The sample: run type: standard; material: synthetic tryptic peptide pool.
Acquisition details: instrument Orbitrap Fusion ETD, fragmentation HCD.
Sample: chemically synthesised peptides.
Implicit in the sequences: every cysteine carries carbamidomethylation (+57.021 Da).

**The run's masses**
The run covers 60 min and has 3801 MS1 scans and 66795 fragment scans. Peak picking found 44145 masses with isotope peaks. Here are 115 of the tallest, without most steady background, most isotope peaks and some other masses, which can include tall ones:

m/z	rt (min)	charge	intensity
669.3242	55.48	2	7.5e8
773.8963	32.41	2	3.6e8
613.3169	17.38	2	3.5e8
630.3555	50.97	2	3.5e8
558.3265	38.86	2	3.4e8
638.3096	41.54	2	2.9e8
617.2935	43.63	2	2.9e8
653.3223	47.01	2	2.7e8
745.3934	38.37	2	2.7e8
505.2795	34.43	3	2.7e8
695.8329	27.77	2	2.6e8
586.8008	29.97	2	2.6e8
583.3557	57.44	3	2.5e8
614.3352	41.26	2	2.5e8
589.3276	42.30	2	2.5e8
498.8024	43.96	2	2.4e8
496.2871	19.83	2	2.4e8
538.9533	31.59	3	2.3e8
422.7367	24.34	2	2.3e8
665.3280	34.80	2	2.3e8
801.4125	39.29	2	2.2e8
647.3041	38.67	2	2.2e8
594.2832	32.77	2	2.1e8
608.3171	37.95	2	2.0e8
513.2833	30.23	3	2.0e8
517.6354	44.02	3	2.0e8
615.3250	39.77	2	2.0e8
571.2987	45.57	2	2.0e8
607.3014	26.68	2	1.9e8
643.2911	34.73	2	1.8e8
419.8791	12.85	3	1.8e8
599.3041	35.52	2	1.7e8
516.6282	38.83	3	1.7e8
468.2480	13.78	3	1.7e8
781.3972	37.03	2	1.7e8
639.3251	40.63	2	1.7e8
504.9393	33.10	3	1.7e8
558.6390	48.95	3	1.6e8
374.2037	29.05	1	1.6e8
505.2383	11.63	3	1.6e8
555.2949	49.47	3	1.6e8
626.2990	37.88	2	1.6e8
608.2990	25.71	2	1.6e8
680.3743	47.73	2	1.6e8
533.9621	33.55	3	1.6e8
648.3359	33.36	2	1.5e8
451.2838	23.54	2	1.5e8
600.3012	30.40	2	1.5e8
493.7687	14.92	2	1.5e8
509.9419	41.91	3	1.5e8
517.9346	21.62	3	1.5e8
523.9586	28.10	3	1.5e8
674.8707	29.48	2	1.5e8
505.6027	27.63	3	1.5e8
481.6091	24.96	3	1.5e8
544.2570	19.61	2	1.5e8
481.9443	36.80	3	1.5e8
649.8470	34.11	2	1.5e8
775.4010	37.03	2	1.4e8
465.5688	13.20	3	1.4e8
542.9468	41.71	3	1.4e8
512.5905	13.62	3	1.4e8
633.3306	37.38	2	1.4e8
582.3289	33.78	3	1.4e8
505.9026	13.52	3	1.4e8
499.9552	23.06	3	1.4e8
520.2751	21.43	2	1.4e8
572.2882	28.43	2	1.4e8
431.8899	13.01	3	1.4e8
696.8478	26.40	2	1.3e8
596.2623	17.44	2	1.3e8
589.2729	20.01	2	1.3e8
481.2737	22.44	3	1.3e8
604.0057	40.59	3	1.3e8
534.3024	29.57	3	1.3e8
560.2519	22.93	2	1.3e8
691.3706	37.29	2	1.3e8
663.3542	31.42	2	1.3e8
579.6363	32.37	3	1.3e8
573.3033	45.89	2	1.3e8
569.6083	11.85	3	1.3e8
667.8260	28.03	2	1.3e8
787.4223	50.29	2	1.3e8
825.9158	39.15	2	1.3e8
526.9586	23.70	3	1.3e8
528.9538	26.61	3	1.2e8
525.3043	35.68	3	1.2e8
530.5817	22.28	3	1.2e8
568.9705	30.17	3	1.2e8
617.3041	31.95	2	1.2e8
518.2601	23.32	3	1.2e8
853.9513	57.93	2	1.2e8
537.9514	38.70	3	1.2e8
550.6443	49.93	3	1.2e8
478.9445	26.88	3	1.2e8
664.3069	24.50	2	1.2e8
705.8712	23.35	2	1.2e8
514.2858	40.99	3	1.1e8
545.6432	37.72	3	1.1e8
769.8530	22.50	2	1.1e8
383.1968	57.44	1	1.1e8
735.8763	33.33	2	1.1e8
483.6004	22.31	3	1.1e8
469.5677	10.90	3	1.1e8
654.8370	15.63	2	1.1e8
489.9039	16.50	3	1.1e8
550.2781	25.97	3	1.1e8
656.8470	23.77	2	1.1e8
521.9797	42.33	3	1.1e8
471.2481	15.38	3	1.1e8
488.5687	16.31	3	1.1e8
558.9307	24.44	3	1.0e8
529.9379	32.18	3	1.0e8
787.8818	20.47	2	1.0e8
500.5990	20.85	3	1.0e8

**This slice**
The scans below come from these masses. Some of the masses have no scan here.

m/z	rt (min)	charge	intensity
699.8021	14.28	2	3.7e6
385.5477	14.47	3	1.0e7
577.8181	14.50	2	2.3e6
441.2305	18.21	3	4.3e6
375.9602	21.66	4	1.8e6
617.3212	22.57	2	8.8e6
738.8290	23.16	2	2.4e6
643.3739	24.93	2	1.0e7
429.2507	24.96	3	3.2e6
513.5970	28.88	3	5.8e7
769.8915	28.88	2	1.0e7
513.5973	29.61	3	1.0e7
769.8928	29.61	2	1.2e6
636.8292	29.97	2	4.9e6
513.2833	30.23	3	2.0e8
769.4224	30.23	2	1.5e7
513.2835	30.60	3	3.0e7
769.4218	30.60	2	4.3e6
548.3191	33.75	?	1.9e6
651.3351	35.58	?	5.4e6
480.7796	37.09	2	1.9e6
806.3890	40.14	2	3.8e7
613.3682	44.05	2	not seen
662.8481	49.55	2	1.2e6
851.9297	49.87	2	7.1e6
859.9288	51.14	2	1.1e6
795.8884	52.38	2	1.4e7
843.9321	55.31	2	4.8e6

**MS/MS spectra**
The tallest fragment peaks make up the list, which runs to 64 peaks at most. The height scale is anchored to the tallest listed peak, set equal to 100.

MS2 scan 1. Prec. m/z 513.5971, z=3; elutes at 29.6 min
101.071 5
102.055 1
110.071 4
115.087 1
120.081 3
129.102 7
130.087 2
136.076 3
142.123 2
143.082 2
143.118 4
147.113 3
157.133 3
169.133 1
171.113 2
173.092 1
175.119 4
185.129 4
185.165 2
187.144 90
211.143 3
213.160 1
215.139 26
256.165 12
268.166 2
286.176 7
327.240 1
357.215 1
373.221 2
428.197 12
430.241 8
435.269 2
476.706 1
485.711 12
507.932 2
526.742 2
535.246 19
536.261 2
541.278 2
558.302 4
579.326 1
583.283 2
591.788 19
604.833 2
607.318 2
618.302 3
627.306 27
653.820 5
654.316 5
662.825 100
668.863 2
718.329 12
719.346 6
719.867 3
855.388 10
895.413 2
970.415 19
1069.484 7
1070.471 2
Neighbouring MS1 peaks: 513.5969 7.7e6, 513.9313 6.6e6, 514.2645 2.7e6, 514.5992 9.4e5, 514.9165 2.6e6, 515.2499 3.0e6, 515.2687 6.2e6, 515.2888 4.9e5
Putative IDs:
* TLAALVDHCQGPTR: very high, 99%
Assignments: {"imm. Q": 101.071, "imm. H": 110.071, "internal AA-CO": 115.087, "internal AA": 143.082, "internal LA-CO": 157.133, "y(1)": 175.119, "internal LA": 185.129, "internal LV-CO": 185.165, "a(2)": 187.144, "internal LV": 213.160, "b(2)": 215.139, "internal LAA": 256.165, "b(3)-H2O": 268.166, "b(3)": 286.176, "b(4)": 357.215, "y(3)": 373.221, "y(7)++": 428.197, "y(4)": 430.241, "y(8)-H2O++": 476.706, "y(8)++": 485.711, "y(9)++": 535.246, "y(5)-NH3": 541.278, "y(5)": 558.302, "y(10)++": 591.788, "y(11)-H2O++": 618.302, "y(11)++": 627.306, "y(12)-H2O++": 653.820, "y(12)-NH3++": 654.316, "y(12)++": 662.825, "y(6)": 718.329, "y(7)": 855.388, "y(8)": 970.415, "y(9)": 1069.484, "y(9) isotope": 1070.471}

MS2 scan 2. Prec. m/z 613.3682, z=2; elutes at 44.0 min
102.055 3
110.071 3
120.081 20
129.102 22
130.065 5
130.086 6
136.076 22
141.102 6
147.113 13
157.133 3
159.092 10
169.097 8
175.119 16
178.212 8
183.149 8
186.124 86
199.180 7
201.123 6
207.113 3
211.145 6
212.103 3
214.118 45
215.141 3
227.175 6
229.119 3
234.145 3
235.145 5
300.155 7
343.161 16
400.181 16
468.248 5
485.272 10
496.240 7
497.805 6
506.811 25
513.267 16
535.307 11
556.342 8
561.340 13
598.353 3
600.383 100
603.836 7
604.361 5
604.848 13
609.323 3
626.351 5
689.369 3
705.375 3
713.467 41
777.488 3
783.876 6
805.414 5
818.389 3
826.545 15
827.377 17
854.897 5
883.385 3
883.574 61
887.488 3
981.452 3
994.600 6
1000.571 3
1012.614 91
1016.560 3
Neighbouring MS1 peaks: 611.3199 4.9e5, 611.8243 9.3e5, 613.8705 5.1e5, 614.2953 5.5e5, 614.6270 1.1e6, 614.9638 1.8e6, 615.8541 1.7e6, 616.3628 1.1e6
Putative IDs:
* NVEGLLPSKIR: very high, 99%
Assignments: {"imm. E": 102.055, "y(1)": 175.119, "internal LP-CO": 183.149, "a(2)": 186.124, "internal LL-CO": 199.180, "internal VE-CO": 201.123, "internal LP": 211.145, "b(2)": 214.118, "internal LL": 227.175, "internal VE": 229.119, "internal EGL": 300.155, "b(3)": 343.161, "b(4)": 400.181, "a(5)": 485.272, "b(5)-NH3": 496.240, "y(9)-H2O++": 497.805, "y(9)++": 506.811, "b(5)": 513.267, "y(10)++": 556.342, "a(6)": 598.353, "y(5)": 600.383, "parent-H2O++": 604.361, "parent-NH3++": 604.848, "b(6)-NH3": 609.323, "b(6)": 626.351, "y(6)": 713.467, "y(7)": 826.545, "y(8)": 883.574, "y(9)-H2O": 994.600, "y(9)": 1012.614}

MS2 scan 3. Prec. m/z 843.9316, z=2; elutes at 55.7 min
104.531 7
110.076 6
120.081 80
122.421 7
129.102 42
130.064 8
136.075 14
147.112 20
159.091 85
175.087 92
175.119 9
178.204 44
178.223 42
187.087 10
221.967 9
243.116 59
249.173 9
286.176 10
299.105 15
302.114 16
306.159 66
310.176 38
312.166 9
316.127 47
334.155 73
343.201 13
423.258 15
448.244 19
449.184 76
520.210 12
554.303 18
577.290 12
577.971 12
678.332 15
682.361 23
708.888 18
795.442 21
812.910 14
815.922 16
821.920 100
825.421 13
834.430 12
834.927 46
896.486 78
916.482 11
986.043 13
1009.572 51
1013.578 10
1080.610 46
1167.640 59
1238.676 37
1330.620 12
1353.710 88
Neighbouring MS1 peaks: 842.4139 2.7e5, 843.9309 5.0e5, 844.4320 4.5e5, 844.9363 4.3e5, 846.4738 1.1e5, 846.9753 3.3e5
Putative IDs:
* FWDASAITLQMLYK: very high, 99%
Assignments: {"imm. F": 120.081, "y(1)-H2O": 129.102, "imm. Y": 136.075, "y(1)": 147.112, "imm. W": 159.091, "internal AIT": 286.176, "internal WD": 302.114, "a(2)": 306.159, "y(2)": 310.176, "b(2)": 334.155, "internal TLQ": 343.201, "y(3)": 423.258, "b(3)": 449.184, "b(4)": 520.210, "y(4)": 554.303, "y(5)": 682.361, "y(6)": 795.442, "parent-H2O++": 834.927, "y(7)": 896.486, "y(8)": 1009.572, "y(9)": 1080.610, "y(10)": 1167.640, "y(11)": 1238.676, "y(12)": 1353.710}

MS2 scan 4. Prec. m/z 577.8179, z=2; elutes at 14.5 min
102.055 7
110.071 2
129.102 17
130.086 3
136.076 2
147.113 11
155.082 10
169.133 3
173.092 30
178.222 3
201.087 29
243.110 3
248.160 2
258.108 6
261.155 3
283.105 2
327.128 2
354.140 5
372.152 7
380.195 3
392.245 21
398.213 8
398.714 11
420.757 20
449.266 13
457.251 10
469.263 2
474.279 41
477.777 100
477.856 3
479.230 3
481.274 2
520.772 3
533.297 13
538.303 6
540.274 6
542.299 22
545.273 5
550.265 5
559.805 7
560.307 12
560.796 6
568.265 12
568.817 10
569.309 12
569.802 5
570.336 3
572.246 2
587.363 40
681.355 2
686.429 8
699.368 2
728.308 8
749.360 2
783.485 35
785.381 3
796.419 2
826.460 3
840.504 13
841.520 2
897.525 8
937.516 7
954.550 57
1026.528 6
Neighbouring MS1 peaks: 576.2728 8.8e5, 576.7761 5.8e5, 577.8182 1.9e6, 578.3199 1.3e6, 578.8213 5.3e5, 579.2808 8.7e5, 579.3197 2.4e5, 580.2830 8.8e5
Putative IDs:
* AEGGGPVLGRNK: very high, 99%
Assignments: {"imm. E": 102.055, "y(1)-H2O": 129.102, "y(1)-NH3": 130.086, "y(1)": 147.113, "internal GP": 155.082, "a(2)": 173.092, "b(2)": 201.087, "b(3)": 258.108, "y(2)": 261.155, "b(5)-H2O": 354.140, "b(5)": 372.152, "y(7)++": 392.245, "y(8)++": 420.757, "y(9)++": 449.266, "y(4)-NH3": 457.251, "y(10)-NH3++": 469.263, "y(4)": 474.279, "y(10)++": 477.777, "y(11)-H2O++": 533.297, "y(11)++": 542.299, "b(7)-H2O": 550.265, "parent-H2O++": 568.817, "parent-NH3++": 569.309, "parent-NH3++ isotope": 569.802, "y(5)-NH3": 570.336, "y(5)": 587.363, "b(8)": 681.355, "y(6)": 686.429, "y(7)": 783.485, "y(8)": 840.504, "y(8) isotope": 841.520, "y(9)": 897.525, "y(10)-NH3": 937.516, "y(10)": 954.550}

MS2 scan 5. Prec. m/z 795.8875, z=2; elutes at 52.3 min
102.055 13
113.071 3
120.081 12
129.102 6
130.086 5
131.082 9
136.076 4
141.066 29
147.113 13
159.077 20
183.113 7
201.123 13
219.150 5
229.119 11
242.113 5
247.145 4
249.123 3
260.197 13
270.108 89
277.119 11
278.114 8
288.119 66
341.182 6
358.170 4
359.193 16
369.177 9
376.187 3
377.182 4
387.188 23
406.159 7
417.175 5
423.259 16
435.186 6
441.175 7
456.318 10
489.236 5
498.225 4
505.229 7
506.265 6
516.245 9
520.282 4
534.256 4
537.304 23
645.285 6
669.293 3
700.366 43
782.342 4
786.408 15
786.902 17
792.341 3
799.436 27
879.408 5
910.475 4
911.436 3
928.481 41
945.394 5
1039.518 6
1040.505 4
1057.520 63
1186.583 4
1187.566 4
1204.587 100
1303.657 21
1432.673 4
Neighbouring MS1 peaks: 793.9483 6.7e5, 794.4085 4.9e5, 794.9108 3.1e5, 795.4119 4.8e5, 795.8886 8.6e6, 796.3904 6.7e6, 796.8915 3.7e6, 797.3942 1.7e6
Putative IDs:
* GTEVFEEVYNYLK: very high, 99%
Assignments: {"imm. E": 102.055, "imm. F": 120.081, "y(1)-H2O": 129.102, "y(1)-NH3": 130.086, "a(2)": 131.082, "imm. Y": 136.076, "b(2)-H2O": 141.066, "y(1)": 147.113, "b(2)": 159.077, "internal EV-CO": 201.123, "internal VF-CO": 219.150, "internal EV": 229.119, "internal VF": 247.145, "internal FE-CO": 249.123, "y(2)": 260.197, "b(3)-H2O": 270.108, "internal FE": 277.119, "internal YN": 278.114, "b(3)": 288.119, "internal EVF-H2O": 358.170, "a(4)": 359.193, "b(4)-H2O": 369.177, "internal EVF": 376.187, "internal VYN": 377.182, "b(4)": 387.188, "internal FEE": 406.159, "y(3)": 423.259, "internal YNY": 441.175, "internal EVFE": 505.229, "a(5)": 506.265, "b(5)-H2O": 516.245, "y(4)-NH3": 520.282, "b(5)": 534.256, "y(4)": 537.304, "b(6)-H2O": 645.285, "y(5)": 700.366, "b(7)": 792.341, "y(6)": 799.436, "y(7)-H2O": 910.475, "y(7)": 928.481, "y(8)-H2O": 1039.518, "y(8)-H2O isotope": 1040.505, "y(8)": 1057.520, "y(9)-H2O": 1186.583, "y(9)-NH3": 1187.566, "y(9)": 1204.587, "y(10)": 1303.657}

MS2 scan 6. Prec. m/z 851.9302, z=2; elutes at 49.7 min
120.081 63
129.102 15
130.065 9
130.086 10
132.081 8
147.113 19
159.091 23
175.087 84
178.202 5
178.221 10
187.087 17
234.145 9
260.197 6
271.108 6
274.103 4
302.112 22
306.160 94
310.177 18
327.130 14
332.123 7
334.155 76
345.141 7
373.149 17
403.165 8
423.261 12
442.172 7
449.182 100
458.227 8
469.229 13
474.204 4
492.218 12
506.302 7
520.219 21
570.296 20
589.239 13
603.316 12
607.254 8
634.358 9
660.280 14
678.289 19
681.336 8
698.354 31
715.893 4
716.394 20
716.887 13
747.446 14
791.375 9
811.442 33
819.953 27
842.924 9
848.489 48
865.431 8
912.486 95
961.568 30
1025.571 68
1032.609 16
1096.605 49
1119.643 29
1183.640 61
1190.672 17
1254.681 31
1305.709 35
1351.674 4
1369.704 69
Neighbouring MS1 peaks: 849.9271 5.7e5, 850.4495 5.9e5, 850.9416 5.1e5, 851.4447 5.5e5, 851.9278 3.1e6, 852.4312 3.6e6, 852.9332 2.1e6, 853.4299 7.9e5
Against scan 3, this peptide measures about 16.00 Da heavier. Recurring here: scan 3's b(2), b(3), b(4), y(1), y(2) and y(3). Shifted by that mass: that scan's y(4) to 570.296, y(5) to 698.354, y(6) to 811.442, y(7) to 912.486, y(8) to 1025.571.
Putative IDs:
* FWDASAITLQM[+15.9949]LYK: very high, 99%
Assignments: {"imm. F": 120.081, "y(1)-H2O": 129.102, "y(1)-NH3": 130.086, "y(1)": 147.113, "imm. W": 159.091, "internal DAS": 274.103, "internal WD": 302.112, "a(2)": 306.160, "y(2)": 310.177, "b(2)": 334.155, "internal DASA": 345.141, "internal WDA": 373.149, "y(3)": 423.261, "b(3)": 449.182, "a(4)": 492.218, "y(4)-CH4SO": 506.302, "b(4)": 520.219, "y(4)": 570.296, "b(5)-H2O": 589.239, "b(5)": 607.254, "y(5)-CH4SO": 634.358, "b(6)-H2O": 660.280, "b(6)": 678.289, "y(5)": 698.354, "y(6)-CH4SO": 747.446, "b(7)": 791.375, "y(6)": 811.442, "parent-H2O++": 842.924, "y(7)-CH4SO": 848.489, "y(7)": 912.486, "y(8)-CH4SO": 961.568, "y(8)": 1025.571, "y(9)-CH4SO": 1032.609, "y(9)": 1096.605, "y(10)-CH4SO": 1119.643, "y(10)": 1183.640, "y(11)-CH4SO": 1190.672, "y(11)": 1254.681, "y(12)-CH4SO": 1305.709, "y(12)": 1369.704}

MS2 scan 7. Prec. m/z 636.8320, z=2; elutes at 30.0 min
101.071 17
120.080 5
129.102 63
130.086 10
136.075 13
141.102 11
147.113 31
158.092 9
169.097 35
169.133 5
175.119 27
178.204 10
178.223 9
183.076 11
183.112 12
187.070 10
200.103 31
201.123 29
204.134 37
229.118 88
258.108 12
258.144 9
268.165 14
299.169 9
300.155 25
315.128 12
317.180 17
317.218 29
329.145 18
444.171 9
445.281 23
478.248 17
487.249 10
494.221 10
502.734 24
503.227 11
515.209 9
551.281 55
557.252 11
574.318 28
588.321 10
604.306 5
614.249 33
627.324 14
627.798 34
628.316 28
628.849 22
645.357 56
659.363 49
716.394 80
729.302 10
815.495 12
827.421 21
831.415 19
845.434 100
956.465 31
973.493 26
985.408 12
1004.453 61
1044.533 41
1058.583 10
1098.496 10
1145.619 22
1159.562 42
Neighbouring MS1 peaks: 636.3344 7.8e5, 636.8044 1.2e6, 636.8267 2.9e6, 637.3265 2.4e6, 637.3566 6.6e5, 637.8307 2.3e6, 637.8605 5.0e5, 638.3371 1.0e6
Putative IDs:
* IDAQEAAEQLGK: high, 90%
Assignments: {"imm. Q": 101.071, "y(1)-H2O": 129.102, "y(1)-NH3": 130.086, "y(1)": 147.113, "internal DA": 187.070, "internal AQ": 200.103, "a(2)": 201.123, "y(2)": 204.134, "b(2)": 229.118, "internal QE": 258.108, "internal QLG": 299.169, "b(3)": 300.155, "internal DAQ": 315.128, "y(3)": 317.218, "internal AQE": 329.145, "internal DAQE": 444.171, "y(4)": 445.281, "y(9)-H2O++": 478.248, "y(9)++": 487.249, "b(5)": 557.252, "y(5)": 574.318, "y(6)": 645.357, "y(7)": 716.394, "y(8)-H2O": 827.421, "y(8)": 845.434, "y(9)": 973.493, "y(10)": 1044.533, "y(11)": 1159.562}

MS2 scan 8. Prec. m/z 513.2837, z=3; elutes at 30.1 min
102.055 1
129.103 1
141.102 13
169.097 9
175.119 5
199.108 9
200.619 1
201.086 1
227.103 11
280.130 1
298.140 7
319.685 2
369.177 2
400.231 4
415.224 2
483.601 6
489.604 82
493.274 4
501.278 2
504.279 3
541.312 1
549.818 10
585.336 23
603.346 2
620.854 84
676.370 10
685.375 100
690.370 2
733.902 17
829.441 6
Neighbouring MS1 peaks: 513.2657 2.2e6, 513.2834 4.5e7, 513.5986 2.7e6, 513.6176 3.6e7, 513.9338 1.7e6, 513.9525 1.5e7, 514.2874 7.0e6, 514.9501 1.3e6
Putative IDs:
* APEAALRPEVSLER: very high, 99%
Assignments: {"imm. E": 102.055, "a(2)": 141.102, "b(2)": 169.097, "y(1)": 175.119, "internal PE-CO": 199.108, "internal EA": 201.086, "internal PE": 227.103, "b(3)-H2O": 280.130, "b(3)": 298.140, "b(4)": 369.177, "y(7)++": 415.224, "y(13)+++": 489.604, "y(8)++": 493.274, "y(4)": 504.279, "y(9)++": 549.818, "y(10)++": 585.336, "y(5)": 603.346, "y(11)++": 620.854, "y(12)-H2O++": 676.370, "y(12)++": 685.375, "y(13)++": 733.902, "y(7)": 829.441}

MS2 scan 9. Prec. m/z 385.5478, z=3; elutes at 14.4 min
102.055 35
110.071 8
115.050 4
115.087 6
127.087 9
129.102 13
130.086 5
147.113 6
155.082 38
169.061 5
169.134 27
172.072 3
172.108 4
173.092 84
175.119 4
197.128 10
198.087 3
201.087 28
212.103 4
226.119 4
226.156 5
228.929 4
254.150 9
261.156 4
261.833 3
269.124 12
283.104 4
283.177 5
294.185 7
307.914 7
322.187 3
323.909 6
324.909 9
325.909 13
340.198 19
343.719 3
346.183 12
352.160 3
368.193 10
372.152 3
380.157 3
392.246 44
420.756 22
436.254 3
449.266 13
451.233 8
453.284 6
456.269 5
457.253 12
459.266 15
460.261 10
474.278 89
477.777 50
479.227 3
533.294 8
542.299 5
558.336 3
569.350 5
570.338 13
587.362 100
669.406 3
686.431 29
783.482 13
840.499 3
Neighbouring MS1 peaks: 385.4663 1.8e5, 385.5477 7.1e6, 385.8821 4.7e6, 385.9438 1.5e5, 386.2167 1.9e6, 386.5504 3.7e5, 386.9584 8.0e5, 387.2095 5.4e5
The same neutral mass as scan 4, in a different charge state and at about the same time. The peaks in common include scan 4's y(6), y(7), y(7)++, y(8), y(8)++, y(9)++, y(10)++ and y(11)++.
Putative IDs:
* AEGGGPVLGRNK: very high, 99%
Assignments: {"imm. E": 102.055, "internal GG": 115.050, "internal GP-CO": 127.087, "y(1)-H2O": 129.102, "y(1)-NH3": 130.086, "y(1)": 147.113, "internal GP": 155.082, "internal PV-CO": 169.134, "internal GGG": 172.072, "a(2)": 173.092, "internal PV": 197.128, "b(2)": 201.087, "internal GGP": 212.103, "internal GPV": 254.150, "y(2)": 261.156, "internal GGGP": 269.124, "y(5)++": 294.185, "y(6)++": 343.719, "b(5)": 372.152, "y(7)++": 392.246, "y(8)++": 420.756, "y(9)++": 449.266, "y(4)-H2O": 456.269, "y(4)-NH3": 457.253, "y(4)": 474.278, "y(10)++": 477.777, "y(11)-H2O++": 533.294, "y(11)++": 542.299, "y(5)-NH3": 570.338, "y(5)": 587.362, "y(6)-NH3": 669.406, "y(6)": 686.431, "y(7)": 783.482, "y(8)": 840.499}

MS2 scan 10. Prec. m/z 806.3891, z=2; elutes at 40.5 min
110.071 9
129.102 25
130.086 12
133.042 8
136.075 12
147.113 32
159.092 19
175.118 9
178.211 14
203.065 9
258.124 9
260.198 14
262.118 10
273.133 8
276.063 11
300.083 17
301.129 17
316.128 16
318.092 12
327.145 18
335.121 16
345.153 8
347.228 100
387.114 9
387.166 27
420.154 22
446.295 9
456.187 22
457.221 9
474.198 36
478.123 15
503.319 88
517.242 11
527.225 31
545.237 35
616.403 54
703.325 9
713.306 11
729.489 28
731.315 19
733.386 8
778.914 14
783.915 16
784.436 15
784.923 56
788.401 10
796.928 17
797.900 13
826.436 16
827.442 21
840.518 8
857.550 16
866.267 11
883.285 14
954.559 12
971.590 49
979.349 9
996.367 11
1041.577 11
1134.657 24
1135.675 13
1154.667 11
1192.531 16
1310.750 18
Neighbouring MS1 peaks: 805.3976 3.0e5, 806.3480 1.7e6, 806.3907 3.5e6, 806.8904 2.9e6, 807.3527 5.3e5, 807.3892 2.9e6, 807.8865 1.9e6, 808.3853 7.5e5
Putative IDs:
* DSDCYNQIIGVSIK: very high, 99%
Assignments: {"y(1)-H2O": 129.102, "y(1)-NH3": 130.086, "imm. C(cam)": 133.042, "imm. Y": 136.075, "y(1)": 147.113, "b(2)": 203.065, "y(2)": 260.198, "internal DC": 276.063, "b(3)-H2O": 300.083, "b(3)": 318.092, "y(3)": 347.228, "y(4)": 446.295, "b(4)": 478.123, "y(5)": 503.319, "y(6)": 616.403, "y(7)": 729.489, "y(8)-NH3": 840.518, "y(8)": 857.550, "b(7)-NH3": 866.267, "b(7)": 883.285, "y(9)-NH3": 954.559, "y(9)": 971.590, "b(8)-NH3": 979.349, "b(8)": 996.367, "y(10)": 1134.657, "y(10) isotope": 1135.675}

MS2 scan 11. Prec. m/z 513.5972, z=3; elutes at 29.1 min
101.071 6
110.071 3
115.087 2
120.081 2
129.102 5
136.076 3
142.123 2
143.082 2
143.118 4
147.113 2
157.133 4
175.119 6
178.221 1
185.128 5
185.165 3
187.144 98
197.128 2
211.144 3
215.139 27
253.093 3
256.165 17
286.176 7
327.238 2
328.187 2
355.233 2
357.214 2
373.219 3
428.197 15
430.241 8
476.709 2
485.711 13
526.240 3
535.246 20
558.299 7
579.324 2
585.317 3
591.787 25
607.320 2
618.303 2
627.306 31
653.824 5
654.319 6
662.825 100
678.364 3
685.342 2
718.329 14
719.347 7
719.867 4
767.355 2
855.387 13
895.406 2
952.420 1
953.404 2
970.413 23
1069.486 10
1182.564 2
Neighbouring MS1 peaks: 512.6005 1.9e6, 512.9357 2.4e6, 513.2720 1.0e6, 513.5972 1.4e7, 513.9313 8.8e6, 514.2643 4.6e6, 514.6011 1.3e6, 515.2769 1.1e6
Same precursor as scan 1. Shared peaks include scan 1's y(7)++, y(8), y(8)++, y(9), y(9)++, y(10)++, y(11)++ and y(12)++.
Putative IDs:
* TLAALVDHCQGPTR: very high, 99%
Assignments: {"imm. Q": 101.071, "imm. H": 110.071, "internal AA-CO": 115.087, "internal AA": 143.082, "internal LA-CO": 157.133, "y(1)": 175.119, "internal LA": 185.128, "a(2)": 187.144, "b(2)-H2O": 197.128, "b(2)": 215.139, "internal DH": 253.093, "internal LAA": 256.165, "b(3)": 286.176, "internal LVD": 328.187, "internal AALV": 355.233, "b(4)": 357.214, "y(3)": 373.219, "y(7)++": 428.197, "y(4)": 430.241, "y(8)-H2O++": 476.709, "y(8)++": 485.711, "y(9)-H2O++": 526.240, "y(9)++": 535.246, "y(5)": 558.299, "y(10)++": 591.787, "y(11)-H2O++": 618.303, "y(11)++": 627.306, "y(12)-H2O++": 653.824, "y(12)-H2O++ isotope": 654.319, "y(12)++": 662.825, "y(6)": 718.329, "y(7)": 855.387, "y(8)": 970.413, "y(9)": 1069.486, "y(10)": 1182.564}

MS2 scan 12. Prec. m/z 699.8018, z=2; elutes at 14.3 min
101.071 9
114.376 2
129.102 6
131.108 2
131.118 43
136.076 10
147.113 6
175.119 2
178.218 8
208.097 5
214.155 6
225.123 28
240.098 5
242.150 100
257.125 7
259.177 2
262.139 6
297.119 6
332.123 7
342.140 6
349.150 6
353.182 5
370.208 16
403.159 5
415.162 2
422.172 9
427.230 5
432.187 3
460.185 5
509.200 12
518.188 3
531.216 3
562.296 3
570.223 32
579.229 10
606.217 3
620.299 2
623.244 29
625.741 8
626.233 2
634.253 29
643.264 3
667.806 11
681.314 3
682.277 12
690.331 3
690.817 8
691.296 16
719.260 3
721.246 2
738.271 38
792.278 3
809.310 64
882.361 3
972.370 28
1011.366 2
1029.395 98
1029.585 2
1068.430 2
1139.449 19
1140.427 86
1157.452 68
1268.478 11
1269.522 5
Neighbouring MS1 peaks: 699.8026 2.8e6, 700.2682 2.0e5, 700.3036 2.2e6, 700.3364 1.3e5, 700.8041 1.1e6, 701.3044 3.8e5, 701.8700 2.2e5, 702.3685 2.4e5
Putative IDs:
* LQQGYADNSCDK: very high, 99%
Assignments: {"imm. Q": 101.071, "y(1)-H2O": 129.102, "imm. Y": 136.076, "y(1)": 147.113, "a(2)": 214.155, "b(2)-NH3": 225.123, "b(2)": 242.150, "internal QQ": 257.125, "y(2)": 262.139, "internal QGY": 349.150, "b(3)-NH3": 353.182, "b(3)": 370.208, "y(3)": 422.172, "b(4)": 427.230, "y(4)": 509.200, "y(10)-H2O++": 570.223, "y(10)++": 579.229, "y(5)-NH3": 606.217, "y(5)": 623.244, "y(11)-H2O++": 634.253, "y(11)++": 643.264, "y(6)-NH3": 721.246, "y(6)": 738.271, "y(7)-NH3": 792.278, "y(7)": 809.310, "y(8)": 972.370, "y(9)": 1029.395, "y(10)-H2O": 1139.449, "y(10)-NH3": 1140.427, "y(10)": 1157.452, "y(11)-NH3": 1268.478}

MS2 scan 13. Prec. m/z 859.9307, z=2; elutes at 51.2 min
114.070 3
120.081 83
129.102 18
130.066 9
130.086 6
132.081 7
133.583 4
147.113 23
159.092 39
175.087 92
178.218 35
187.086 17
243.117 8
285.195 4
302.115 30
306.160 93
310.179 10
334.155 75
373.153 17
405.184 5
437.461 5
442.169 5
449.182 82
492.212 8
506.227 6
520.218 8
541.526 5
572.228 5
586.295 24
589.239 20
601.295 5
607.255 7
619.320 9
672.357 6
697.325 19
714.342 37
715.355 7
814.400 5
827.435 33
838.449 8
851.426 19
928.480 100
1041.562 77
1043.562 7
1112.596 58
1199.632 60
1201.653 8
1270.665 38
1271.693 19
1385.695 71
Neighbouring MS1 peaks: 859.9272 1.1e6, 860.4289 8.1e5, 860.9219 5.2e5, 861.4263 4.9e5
Compared with scan 3, this peptide measures about 32.00 Da heavier. Shared peaks include scan 3's b(2), b(3), b(4), y(1) and y(2). Shifted by that mass: that scan's y(4) to 586.295, y(6) to 827.435, y(7) to 928.480, y(8) to 1041.562, y(9) to 1112.596.
Putative IDs:
* FWDASAITLQM[+31.9898]LYK: high, 90%
Assignments: {"imm. F": 120.081, "y(1)-H2O": 129.102, "y(1)-NH3": 130.086, "y(1)": 147.113, "imm. W": 159.092, "internal WD": 302.115, "a(2)": 306.160, "y(2)": 310.179, "b(2)": 334.155, "internal WDA": 373.153, "internal LQM[+31.9898]": 405.184, "b(3)": 449.182, "internal TLQM[+31.9898]": 506.227, "b(4)": 520.218, "y(4)": 586.295, "b(5)-H2O": 589.239, "b(5)": 607.255, "y(5)-NH3": 697.325, "y(5)": 714.342, "y(5) isotope": 715.355, "y(6)": 827.435, "parent-NH3++": 851.426, "y(7)": 928.480, "y(8)": 1041.562, "y(9)": 1112.596, "y(10)": 1199.632, "y(11)": 1270.665, "y(12)": 1385.695}

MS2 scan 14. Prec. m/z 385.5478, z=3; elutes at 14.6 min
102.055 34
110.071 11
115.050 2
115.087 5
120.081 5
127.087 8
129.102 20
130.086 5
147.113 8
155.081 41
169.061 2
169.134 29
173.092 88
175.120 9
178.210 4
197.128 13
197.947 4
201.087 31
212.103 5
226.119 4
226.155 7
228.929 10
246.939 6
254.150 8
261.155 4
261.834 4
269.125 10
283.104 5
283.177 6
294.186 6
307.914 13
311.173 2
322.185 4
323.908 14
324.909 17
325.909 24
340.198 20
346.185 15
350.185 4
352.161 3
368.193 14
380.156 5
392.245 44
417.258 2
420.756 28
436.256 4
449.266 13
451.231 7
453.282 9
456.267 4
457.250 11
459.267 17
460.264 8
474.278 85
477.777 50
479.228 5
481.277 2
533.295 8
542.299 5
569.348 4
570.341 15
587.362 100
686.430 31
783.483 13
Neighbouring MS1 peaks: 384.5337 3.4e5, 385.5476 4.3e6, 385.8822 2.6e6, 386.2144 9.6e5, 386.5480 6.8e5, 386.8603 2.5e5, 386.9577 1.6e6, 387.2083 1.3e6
The same precursor as scan 9 and at about the same time. Recurring here: that scan's y(5)++, y(6), y(7), y(7)++, y(8)++, y(9)++, y(10)++ and y(11)++.
Putative IDs:
* AEGGGPVLGRNK: very high, 99%
Assignments: {"imm. E": 102.055, "internal GG": 115.050, "internal GP-CO": 127.087, "y(1)-H2O": 129.102, "y(1)-NH3": 130.086, "y(1)": 147.113, "internal GP": 155.081, "internal PV-CO": 169.134, "a(2)": 173.092, "internal PV": 197.128, "b(2)": 201.087, "internal GGP": 212.103, "internal GPV": 254.150, "y(2)": 261.155, "internal GGGP": 269.125, "y(5)++": 294.186, "internal GGPV": 311.173, "y(7)++": 392.245, "y(3)": 417.258, "y(8)++": 420.756, "y(9)++": 449.266, "y(4)-H2O": 456.267, "y(4)-NH3": 457.250, "y(4)": 474.278, "y(10)++": 477.777, "y(11)-H2O++": 533.295, "y(11)++": 542.299, "y(5)-NH3": 570.341, "y(5)": 587.362, "y(6)": 686.430, "y(7)": 783.483}

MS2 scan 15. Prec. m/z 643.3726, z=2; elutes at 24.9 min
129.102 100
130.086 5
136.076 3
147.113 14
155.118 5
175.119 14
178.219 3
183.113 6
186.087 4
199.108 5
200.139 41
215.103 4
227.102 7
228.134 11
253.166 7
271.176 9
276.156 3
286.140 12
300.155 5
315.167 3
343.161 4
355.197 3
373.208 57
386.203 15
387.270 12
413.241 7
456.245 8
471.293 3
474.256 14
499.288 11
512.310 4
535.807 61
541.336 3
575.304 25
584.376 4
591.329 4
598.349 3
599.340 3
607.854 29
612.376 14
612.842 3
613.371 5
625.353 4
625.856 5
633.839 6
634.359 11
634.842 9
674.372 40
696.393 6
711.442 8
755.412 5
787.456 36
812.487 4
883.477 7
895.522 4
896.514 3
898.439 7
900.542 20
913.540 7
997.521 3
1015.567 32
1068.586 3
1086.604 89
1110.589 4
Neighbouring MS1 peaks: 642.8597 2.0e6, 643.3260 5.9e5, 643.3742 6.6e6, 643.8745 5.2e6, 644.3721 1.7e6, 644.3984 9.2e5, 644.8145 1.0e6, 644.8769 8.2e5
Putative IDs:
* AKADLIVTTPEK: very high, 99%
Assignments: {"y(1)-H2O": 129.102, "y(1)-NH3": 130.086, "y(1)": 147.113, "b(2)-NH3": 183.113, "internal TP": 199.108, "b(2)": 200.139, "internal PE": 227.102, "b(3)-H2O": 253.166, "b(3)": 271.176, "y(2)": 276.156, "internal ADL": 300.155, "internal KAD": 315.167, "y(3)-H2O": 355.197, "y(3)": 373.208, "b(4)": 386.203, "internal ADLI": 413.241, "y(4)-H2O": 456.245, "a(5)": 471.293, "y(4)": 474.256, "b(5)": 499.288, "y(5)": 575.304, "a(6)": 584.376, "y(11)-NH3++": 599.340, "y(11)++": 607.854, "b(6)": 612.376, "b(6) isotope": 613.371, "y(6)": 674.372, "b(7)": 711.442, "y(7)": 787.456, "b(8)": 812.487, "b(9)-H2O": 895.522, "b(9)-NH3": 896.514, "y(8)": 900.542, "b(9)": 913.540, "y(9)": 1015.567, "y(10)-H2O": 1068.586, "y(10)": 1086.604}

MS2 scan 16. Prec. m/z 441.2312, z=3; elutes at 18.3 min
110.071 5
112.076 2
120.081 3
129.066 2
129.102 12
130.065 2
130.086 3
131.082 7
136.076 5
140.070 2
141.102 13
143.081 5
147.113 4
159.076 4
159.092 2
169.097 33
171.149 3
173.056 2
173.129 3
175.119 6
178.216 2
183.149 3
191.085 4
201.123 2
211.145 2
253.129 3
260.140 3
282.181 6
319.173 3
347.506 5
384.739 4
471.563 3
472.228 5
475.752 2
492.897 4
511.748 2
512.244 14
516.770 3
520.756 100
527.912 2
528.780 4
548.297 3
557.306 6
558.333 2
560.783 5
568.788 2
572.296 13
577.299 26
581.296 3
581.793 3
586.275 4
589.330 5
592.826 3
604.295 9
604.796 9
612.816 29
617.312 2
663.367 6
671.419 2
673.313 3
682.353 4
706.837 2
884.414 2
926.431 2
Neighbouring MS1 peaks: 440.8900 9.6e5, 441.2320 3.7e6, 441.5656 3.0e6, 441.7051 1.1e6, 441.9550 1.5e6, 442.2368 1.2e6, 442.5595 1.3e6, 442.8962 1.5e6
Putative IDs:
* PALPGGRSPGPCR: very high, 99%
Assignments: {"a(2)": 141.102, "b(2)": 169.097, "y(1)": 175.119, "internal LP-CO": 183.149, "internal LP": 211.145, "b(3)": 282.181, "y(10)+++": 347.506, "y(9)++": 472.228, "y(10)-H2O++": 511.748, "y(10)-NH3++": 512.244, "y(10)++": 520.756, "y(11)-NH3++": 568.788, "y(11)++": 577.299, "y(5)": 586.275, "y(12)++": 612.816, "y(6)": 673.313, "y(9)-NH3": 926.431}

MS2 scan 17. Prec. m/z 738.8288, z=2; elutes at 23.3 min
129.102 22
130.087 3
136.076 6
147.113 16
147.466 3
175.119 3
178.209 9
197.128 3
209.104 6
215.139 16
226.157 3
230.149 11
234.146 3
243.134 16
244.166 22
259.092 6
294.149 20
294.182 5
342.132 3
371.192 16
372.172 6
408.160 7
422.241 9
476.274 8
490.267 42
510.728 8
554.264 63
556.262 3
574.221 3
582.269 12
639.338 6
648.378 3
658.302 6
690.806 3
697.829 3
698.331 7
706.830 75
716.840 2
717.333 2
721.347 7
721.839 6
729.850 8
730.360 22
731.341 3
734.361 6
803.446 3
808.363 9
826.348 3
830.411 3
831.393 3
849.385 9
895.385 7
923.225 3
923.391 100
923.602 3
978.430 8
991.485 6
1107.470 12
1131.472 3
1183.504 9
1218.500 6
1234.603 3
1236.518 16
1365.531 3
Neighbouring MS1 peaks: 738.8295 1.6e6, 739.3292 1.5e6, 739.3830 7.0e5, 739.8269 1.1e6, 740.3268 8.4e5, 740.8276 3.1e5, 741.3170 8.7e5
Putative IDs:
* PPVQCPEDPYM[+15.9949]K: very high, 99%
Assignments: {"y(1)-H2O": 129.102, "y(1)-NH3": 130.087, "imm. Y": 136.076, "y(1)": 147.113, "y(2)-CH4SO": 230.149, "y(2)": 294.149, "b(3)": 294.182, "internal PED": 342.132, "internal PYM[+15.9949]": 408.160, "b(4)": 422.241, "y(4)-CH4SO": 490.267, "y(4)": 554.264, "b(5)": 582.269, "parent-CH4SO++": 706.830, "b(7)": 808.363, "y(7)-CH4SO": 831.393, "y(7)": 895.385, "b(8)": 923.391, "b(10)": 1183.504}

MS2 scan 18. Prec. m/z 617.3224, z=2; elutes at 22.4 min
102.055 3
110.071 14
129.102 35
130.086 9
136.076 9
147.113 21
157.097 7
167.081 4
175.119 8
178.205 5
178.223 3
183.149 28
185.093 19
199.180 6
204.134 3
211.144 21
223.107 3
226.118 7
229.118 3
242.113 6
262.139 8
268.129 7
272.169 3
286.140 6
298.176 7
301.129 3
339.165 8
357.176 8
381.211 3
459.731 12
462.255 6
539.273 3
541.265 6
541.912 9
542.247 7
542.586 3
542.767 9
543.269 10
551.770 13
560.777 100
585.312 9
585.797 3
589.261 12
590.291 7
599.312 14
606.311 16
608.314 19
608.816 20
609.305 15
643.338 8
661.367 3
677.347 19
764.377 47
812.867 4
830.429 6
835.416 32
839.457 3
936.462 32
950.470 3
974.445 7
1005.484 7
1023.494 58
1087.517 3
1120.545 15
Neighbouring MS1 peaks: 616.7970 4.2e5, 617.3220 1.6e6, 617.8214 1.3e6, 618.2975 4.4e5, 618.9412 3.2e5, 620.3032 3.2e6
Putative IDs:
* LPSTASAGSSLDK: very high, 99%
Assignments: {"y(1)-H2O": 129.102, "y(1)-NH3": 130.086, "y(1)": 147.113, "internal PS-CO": 157.097, "internal PS-H2O": 167.081, "a(2)": 183.149, "internal PS": 185.093, "b(2)": 211.144, "internal LD": 229.118, "y(2)": 262.139, "internal PST-H2O": 268.129, "internal PST": 286.140, "b(3)": 298.176, "internal PSTA": 357.176, "b(4)-H2O": 381.211, "y(10)-H2O++": 459.731, "y(4)": 462.255, "y(12)-H2O++": 551.770, "y(12)++": 560.777, "y(6)": 606.311, "parent-H2O++": 608.314, "parent-H2O++ isotope": 608.816, "y(7)": 677.347, "y(8)": 764.377, "y(9)": 835.416, "y(10)": 936.462, "y(11)-H2O": 1005.484, "y(11)": 1023.494, "b(12)": 1087.517, "y(12)": 1120.545}

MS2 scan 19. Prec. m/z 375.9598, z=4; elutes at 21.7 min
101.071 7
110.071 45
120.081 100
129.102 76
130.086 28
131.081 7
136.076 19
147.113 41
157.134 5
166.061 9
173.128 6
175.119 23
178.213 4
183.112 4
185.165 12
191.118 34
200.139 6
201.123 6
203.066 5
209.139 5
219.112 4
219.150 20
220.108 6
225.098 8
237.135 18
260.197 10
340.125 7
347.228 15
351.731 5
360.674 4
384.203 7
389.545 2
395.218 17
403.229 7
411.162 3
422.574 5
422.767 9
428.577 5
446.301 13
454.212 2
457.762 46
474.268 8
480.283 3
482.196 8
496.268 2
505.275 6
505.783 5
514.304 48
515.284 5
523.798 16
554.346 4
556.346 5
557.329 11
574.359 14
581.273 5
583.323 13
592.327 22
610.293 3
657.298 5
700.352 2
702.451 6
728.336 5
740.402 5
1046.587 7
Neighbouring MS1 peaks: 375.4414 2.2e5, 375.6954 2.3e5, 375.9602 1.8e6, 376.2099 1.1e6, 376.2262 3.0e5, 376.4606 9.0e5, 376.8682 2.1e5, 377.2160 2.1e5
Putative IDs:
* AFVHSDAAKQVSIK: very high, 99%
Assignments: {"imm. Q": 101.071, "imm. H": 110.071, "imm. F": 120.081, "y(1)-H2O": 129.102, "y(1)-NH3": 130.086, "y(1)": 147.113, "internal SI-CO": 173.128, "internal SI-H2O": 183.112, "a(2)": 191.118, "internal AK": 200.139, "internal SI": 201.123, "internal SD": 203.066, "internal VH-CO": 209.139, "b(2)": 219.112, "internal HS": 225.098, "internal VH": 237.135, "y(2)": 260.197, "internal HSD": 340.125, "y(3)": 347.228, "y(6)++": 351.731, "internal FVH": 384.203, "y(11)+++": 395.218, "internal HSDA": 411.162, "y(8)++": 422.767, "y(4)": 446.301, "y(9)++": 480.283, "y(10)-NH3++": 515.284, "y(10)++": 523.798, "y(5)-H2O": 556.346, "y(5)-NH3": 557.329, "y(5)": 574.359, "y(11)-H2O++": 583.323, "y(11)++": 592.327, "b(6)": 657.298, "a(7)": 700.352, "y(6)": 702.451, "b(7)": 728.336, "y(10)": 1046.587}

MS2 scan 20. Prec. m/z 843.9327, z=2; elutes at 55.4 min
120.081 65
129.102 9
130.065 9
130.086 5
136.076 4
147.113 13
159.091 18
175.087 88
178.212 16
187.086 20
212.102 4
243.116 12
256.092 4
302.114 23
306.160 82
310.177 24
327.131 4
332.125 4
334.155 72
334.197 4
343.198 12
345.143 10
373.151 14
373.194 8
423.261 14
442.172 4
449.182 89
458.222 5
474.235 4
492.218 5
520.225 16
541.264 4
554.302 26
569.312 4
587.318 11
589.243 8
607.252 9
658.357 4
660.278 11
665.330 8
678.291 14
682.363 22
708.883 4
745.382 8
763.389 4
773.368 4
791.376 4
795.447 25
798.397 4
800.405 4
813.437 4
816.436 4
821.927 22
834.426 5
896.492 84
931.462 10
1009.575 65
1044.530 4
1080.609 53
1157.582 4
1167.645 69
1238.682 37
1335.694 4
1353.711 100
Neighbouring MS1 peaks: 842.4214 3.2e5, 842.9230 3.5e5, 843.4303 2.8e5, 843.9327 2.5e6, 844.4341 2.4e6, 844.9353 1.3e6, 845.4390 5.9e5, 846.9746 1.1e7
Same precursor as scan 3 and at about the same time. The peaks in common include that scan's y(5), y(6), y(7), y(8), y(9), y(10), y(11) and y(12).
Putative IDs:
* FWDASAITLQMLYK: very high, 99%
Assignments: {"imm. F": 120.081, "y(1)-H2O": 129.102, "y(1)-NH3": 130.086, "imm. Y": 136.076, "y(1)": 147.113, "imm. W": 159.091, "internal WD": 302.114, "a(2)": 306.160, "y(2)": 310.177, "b(2)": 334.155, "internal TLQ": 343.198, "internal DASA": 345.143, "internal WDA": 373.151, "internal LQM": 373.194, "y(3)": 423.261, "b(3)": 449.182, "internal TLQM": 474.235, "a(4)": 492.218, "b(4)": 520.225, "y(4)": 554.302, "b(5)-H2O": 589.243, "b(5)": 607.252, "b(6)-H2O": 660.278, "y(5)-NH3": 665.330, "b(6)": 678.291, "y(5)": 682.363, "a(7)": 763.389, "b(7)-H2O": 773.368, "b(7)": 791.376, "y(6)": 795.447, "y(7)": 896.492, "y(8)": 1009.575, "y(9)": 1080.609, "y(10)": 1167.645, "y(11)": 1238.682, "y(12)-H2O": 1335.694, "y(12)": 1353.711}

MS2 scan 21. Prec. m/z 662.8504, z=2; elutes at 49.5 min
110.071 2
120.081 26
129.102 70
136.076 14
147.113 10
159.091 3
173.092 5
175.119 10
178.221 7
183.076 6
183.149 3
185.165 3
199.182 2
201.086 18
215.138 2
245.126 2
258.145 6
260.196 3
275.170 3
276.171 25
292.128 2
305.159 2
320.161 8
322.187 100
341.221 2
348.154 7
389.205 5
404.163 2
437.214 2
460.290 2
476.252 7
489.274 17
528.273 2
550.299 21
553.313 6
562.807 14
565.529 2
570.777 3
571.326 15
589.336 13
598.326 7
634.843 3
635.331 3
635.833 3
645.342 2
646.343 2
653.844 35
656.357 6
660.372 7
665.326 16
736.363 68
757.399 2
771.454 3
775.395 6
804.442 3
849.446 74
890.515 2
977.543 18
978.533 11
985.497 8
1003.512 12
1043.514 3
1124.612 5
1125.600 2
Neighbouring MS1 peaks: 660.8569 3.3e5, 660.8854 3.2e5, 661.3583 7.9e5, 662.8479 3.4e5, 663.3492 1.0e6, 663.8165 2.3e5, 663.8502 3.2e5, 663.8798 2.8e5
Putative IDs:
* EAFKLADLDFR: very high, 99%
Assignments: {"imm. F": 120.081, "a(2)": 173.092, "y(1)": 175.119, "b(2)-H2O": 183.076, "b(2)": 201.086, "internal FK": 276.171, "y(2)-NH3": 305.159, "a(3)": 320.161, "y(2)": 322.187, "b(3)": 348.154, "y(3)": 437.214, "internal AFKL": 460.290, "b(4)": 476.252, "y(8)++": 489.274, "y(4)": 550.299, "y(9)++": 562.807, "b(5)-H2O": 571.326, "b(5)": 589.336, "y(10)++": 598.326, "parent-H2O++": 653.844, "b(6)": 660.372, "y(5)": 665.326, "y(6)": 736.363, "b(7)": 775.395, "y(7)": 849.446, "y(8)": 977.543, "y(8) isotope": 978.533, "b(9)-H2O": 985.497, "b(9)": 1003.512, "y(9)": 1124.612, "y(9) isotope": 1125.600}

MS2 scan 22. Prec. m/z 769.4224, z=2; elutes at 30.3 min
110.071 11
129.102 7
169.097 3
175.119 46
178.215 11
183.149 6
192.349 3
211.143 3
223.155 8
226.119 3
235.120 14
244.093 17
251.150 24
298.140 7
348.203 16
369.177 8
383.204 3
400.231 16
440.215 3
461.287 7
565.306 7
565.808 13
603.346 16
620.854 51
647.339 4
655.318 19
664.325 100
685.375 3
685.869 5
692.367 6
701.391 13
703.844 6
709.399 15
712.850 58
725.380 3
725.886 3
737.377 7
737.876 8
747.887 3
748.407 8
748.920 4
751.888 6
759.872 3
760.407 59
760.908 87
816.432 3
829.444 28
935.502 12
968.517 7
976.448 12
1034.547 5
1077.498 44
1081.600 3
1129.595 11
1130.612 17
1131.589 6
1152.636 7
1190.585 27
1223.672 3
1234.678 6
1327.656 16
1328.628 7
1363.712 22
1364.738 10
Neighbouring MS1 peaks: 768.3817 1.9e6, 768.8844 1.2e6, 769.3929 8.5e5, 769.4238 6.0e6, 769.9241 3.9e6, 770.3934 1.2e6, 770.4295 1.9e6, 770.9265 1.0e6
Same neutral mass as scan 8, in a different charge state and at about the same time. Shared peaks include scan 8's b(2), b(3), b(4), y(1), y(5), y(7), y(11)++ and y(12)++.
Putative IDs:
* APEAALRPEVSLER: very high, 99%
Assignments: {"b(2)": 169.097, "y(1)": 175.119, "b(3)": 298.140, "b(4)": 369.177, "internal RPE": 383.204, "b(5)": 440.215, "y(5)": 603.346, "y(11)++": 620.854, "y(12)++": 685.375, "y(12)++ isotope": 685.869, "b(7)-NH3": 692.367, "b(7)": 709.399, "parent-NH3++": 760.908, "y(7)": 829.444, "b(9)": 935.502, "y(8)-NH3": 968.517, "y(9)-NH3": 1081.600, "y(10)-NH3": 1152.636, "y(11)-NH3": 1223.672, "b(12)": 1234.678, "b(13)": 1363.712, "b(13) isotope": 1364.738}

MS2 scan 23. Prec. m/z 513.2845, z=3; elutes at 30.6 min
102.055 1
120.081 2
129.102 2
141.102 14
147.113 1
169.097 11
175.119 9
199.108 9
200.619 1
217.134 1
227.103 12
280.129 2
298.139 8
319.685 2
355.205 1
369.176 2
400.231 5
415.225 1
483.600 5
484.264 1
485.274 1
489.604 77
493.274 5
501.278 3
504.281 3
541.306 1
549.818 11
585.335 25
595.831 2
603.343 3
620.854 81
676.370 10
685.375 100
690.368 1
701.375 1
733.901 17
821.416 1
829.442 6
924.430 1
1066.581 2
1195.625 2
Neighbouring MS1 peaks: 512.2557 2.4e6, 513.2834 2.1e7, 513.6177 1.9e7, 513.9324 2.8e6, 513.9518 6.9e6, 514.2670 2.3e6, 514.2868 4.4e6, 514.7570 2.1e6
Same neutral mass as scan 22, in a different charge state and at about the same time. Recurring here: that scan's b(2), b(3), b(4), y(1), y(5), y(7), y(11)++ and y(12)++.
Putative IDs:
* APEAALRPEVSLER: very high, 99%
Assignments: {"imm. E": 102.055, "a(2)": 141.102, "b(2)": 169.097, "y(1)": 175.119, "internal PE-CO": 199.108, "internal PE": 227.103, "b(3)-H2O": 280.129, "b(3)": 298.139, "b(7)++": 355.205, "b(4)": 369.176, "y(7)++": 415.225, "y(13)+++": 489.604, "y(8)++": 493.274, "y(4)": 504.281, "y(9)-NH3++": 541.306, "y(9)++": 549.818, "y(10)++": 585.335, "y(5)": 603.343, "y(11)++": 620.854, "y(12)-H2O++": 676.370, "y(12)++": 685.375, "y(13)++": 733.901, "y(7)": 829.442}

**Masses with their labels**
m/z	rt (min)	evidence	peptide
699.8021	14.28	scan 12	LQQGYADNSCDK
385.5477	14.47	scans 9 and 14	AEGGGPVLGRNK
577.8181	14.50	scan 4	AEGGGPVLGRNK
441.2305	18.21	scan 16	PALPGGRSPGPCR
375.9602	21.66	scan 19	AFVHSDAAKQVSIK
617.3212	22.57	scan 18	LPSTASAGSSLDK
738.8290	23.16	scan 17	PPVQCPEDPYM[+15.9949]K
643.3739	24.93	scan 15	AKADLIVTTPEK
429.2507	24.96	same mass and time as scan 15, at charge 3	AKADLIVTTPEK
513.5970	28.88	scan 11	TLAALVDHCQGPTR
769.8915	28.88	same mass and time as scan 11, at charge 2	TLAALVDHCQGPTR
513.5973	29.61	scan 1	TLAALVDHCQGPTR
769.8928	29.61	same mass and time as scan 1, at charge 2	TLAALVDHCQGPTR
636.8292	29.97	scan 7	IDAQEAAEQLGK
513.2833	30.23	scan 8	APEAALRPEVSLER
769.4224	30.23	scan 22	APEAALRPEVSLER
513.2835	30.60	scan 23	APEAALRPEVSLER
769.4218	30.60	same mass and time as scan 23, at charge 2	APEAALRPEVSLER
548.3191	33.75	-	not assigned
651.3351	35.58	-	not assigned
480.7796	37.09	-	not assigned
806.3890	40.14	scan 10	DSDCYNQIIGVSIK
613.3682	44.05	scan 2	NVEGLLPSKIR
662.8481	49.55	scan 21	EAFKLADLDFR
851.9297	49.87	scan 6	FWDASAITLQM[+15.9949]LYK
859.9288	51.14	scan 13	FWDASAITLQM[+31.9898]LYK
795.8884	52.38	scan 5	GTEVFEEVYNYLK
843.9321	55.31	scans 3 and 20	FWDASAITLQMLYK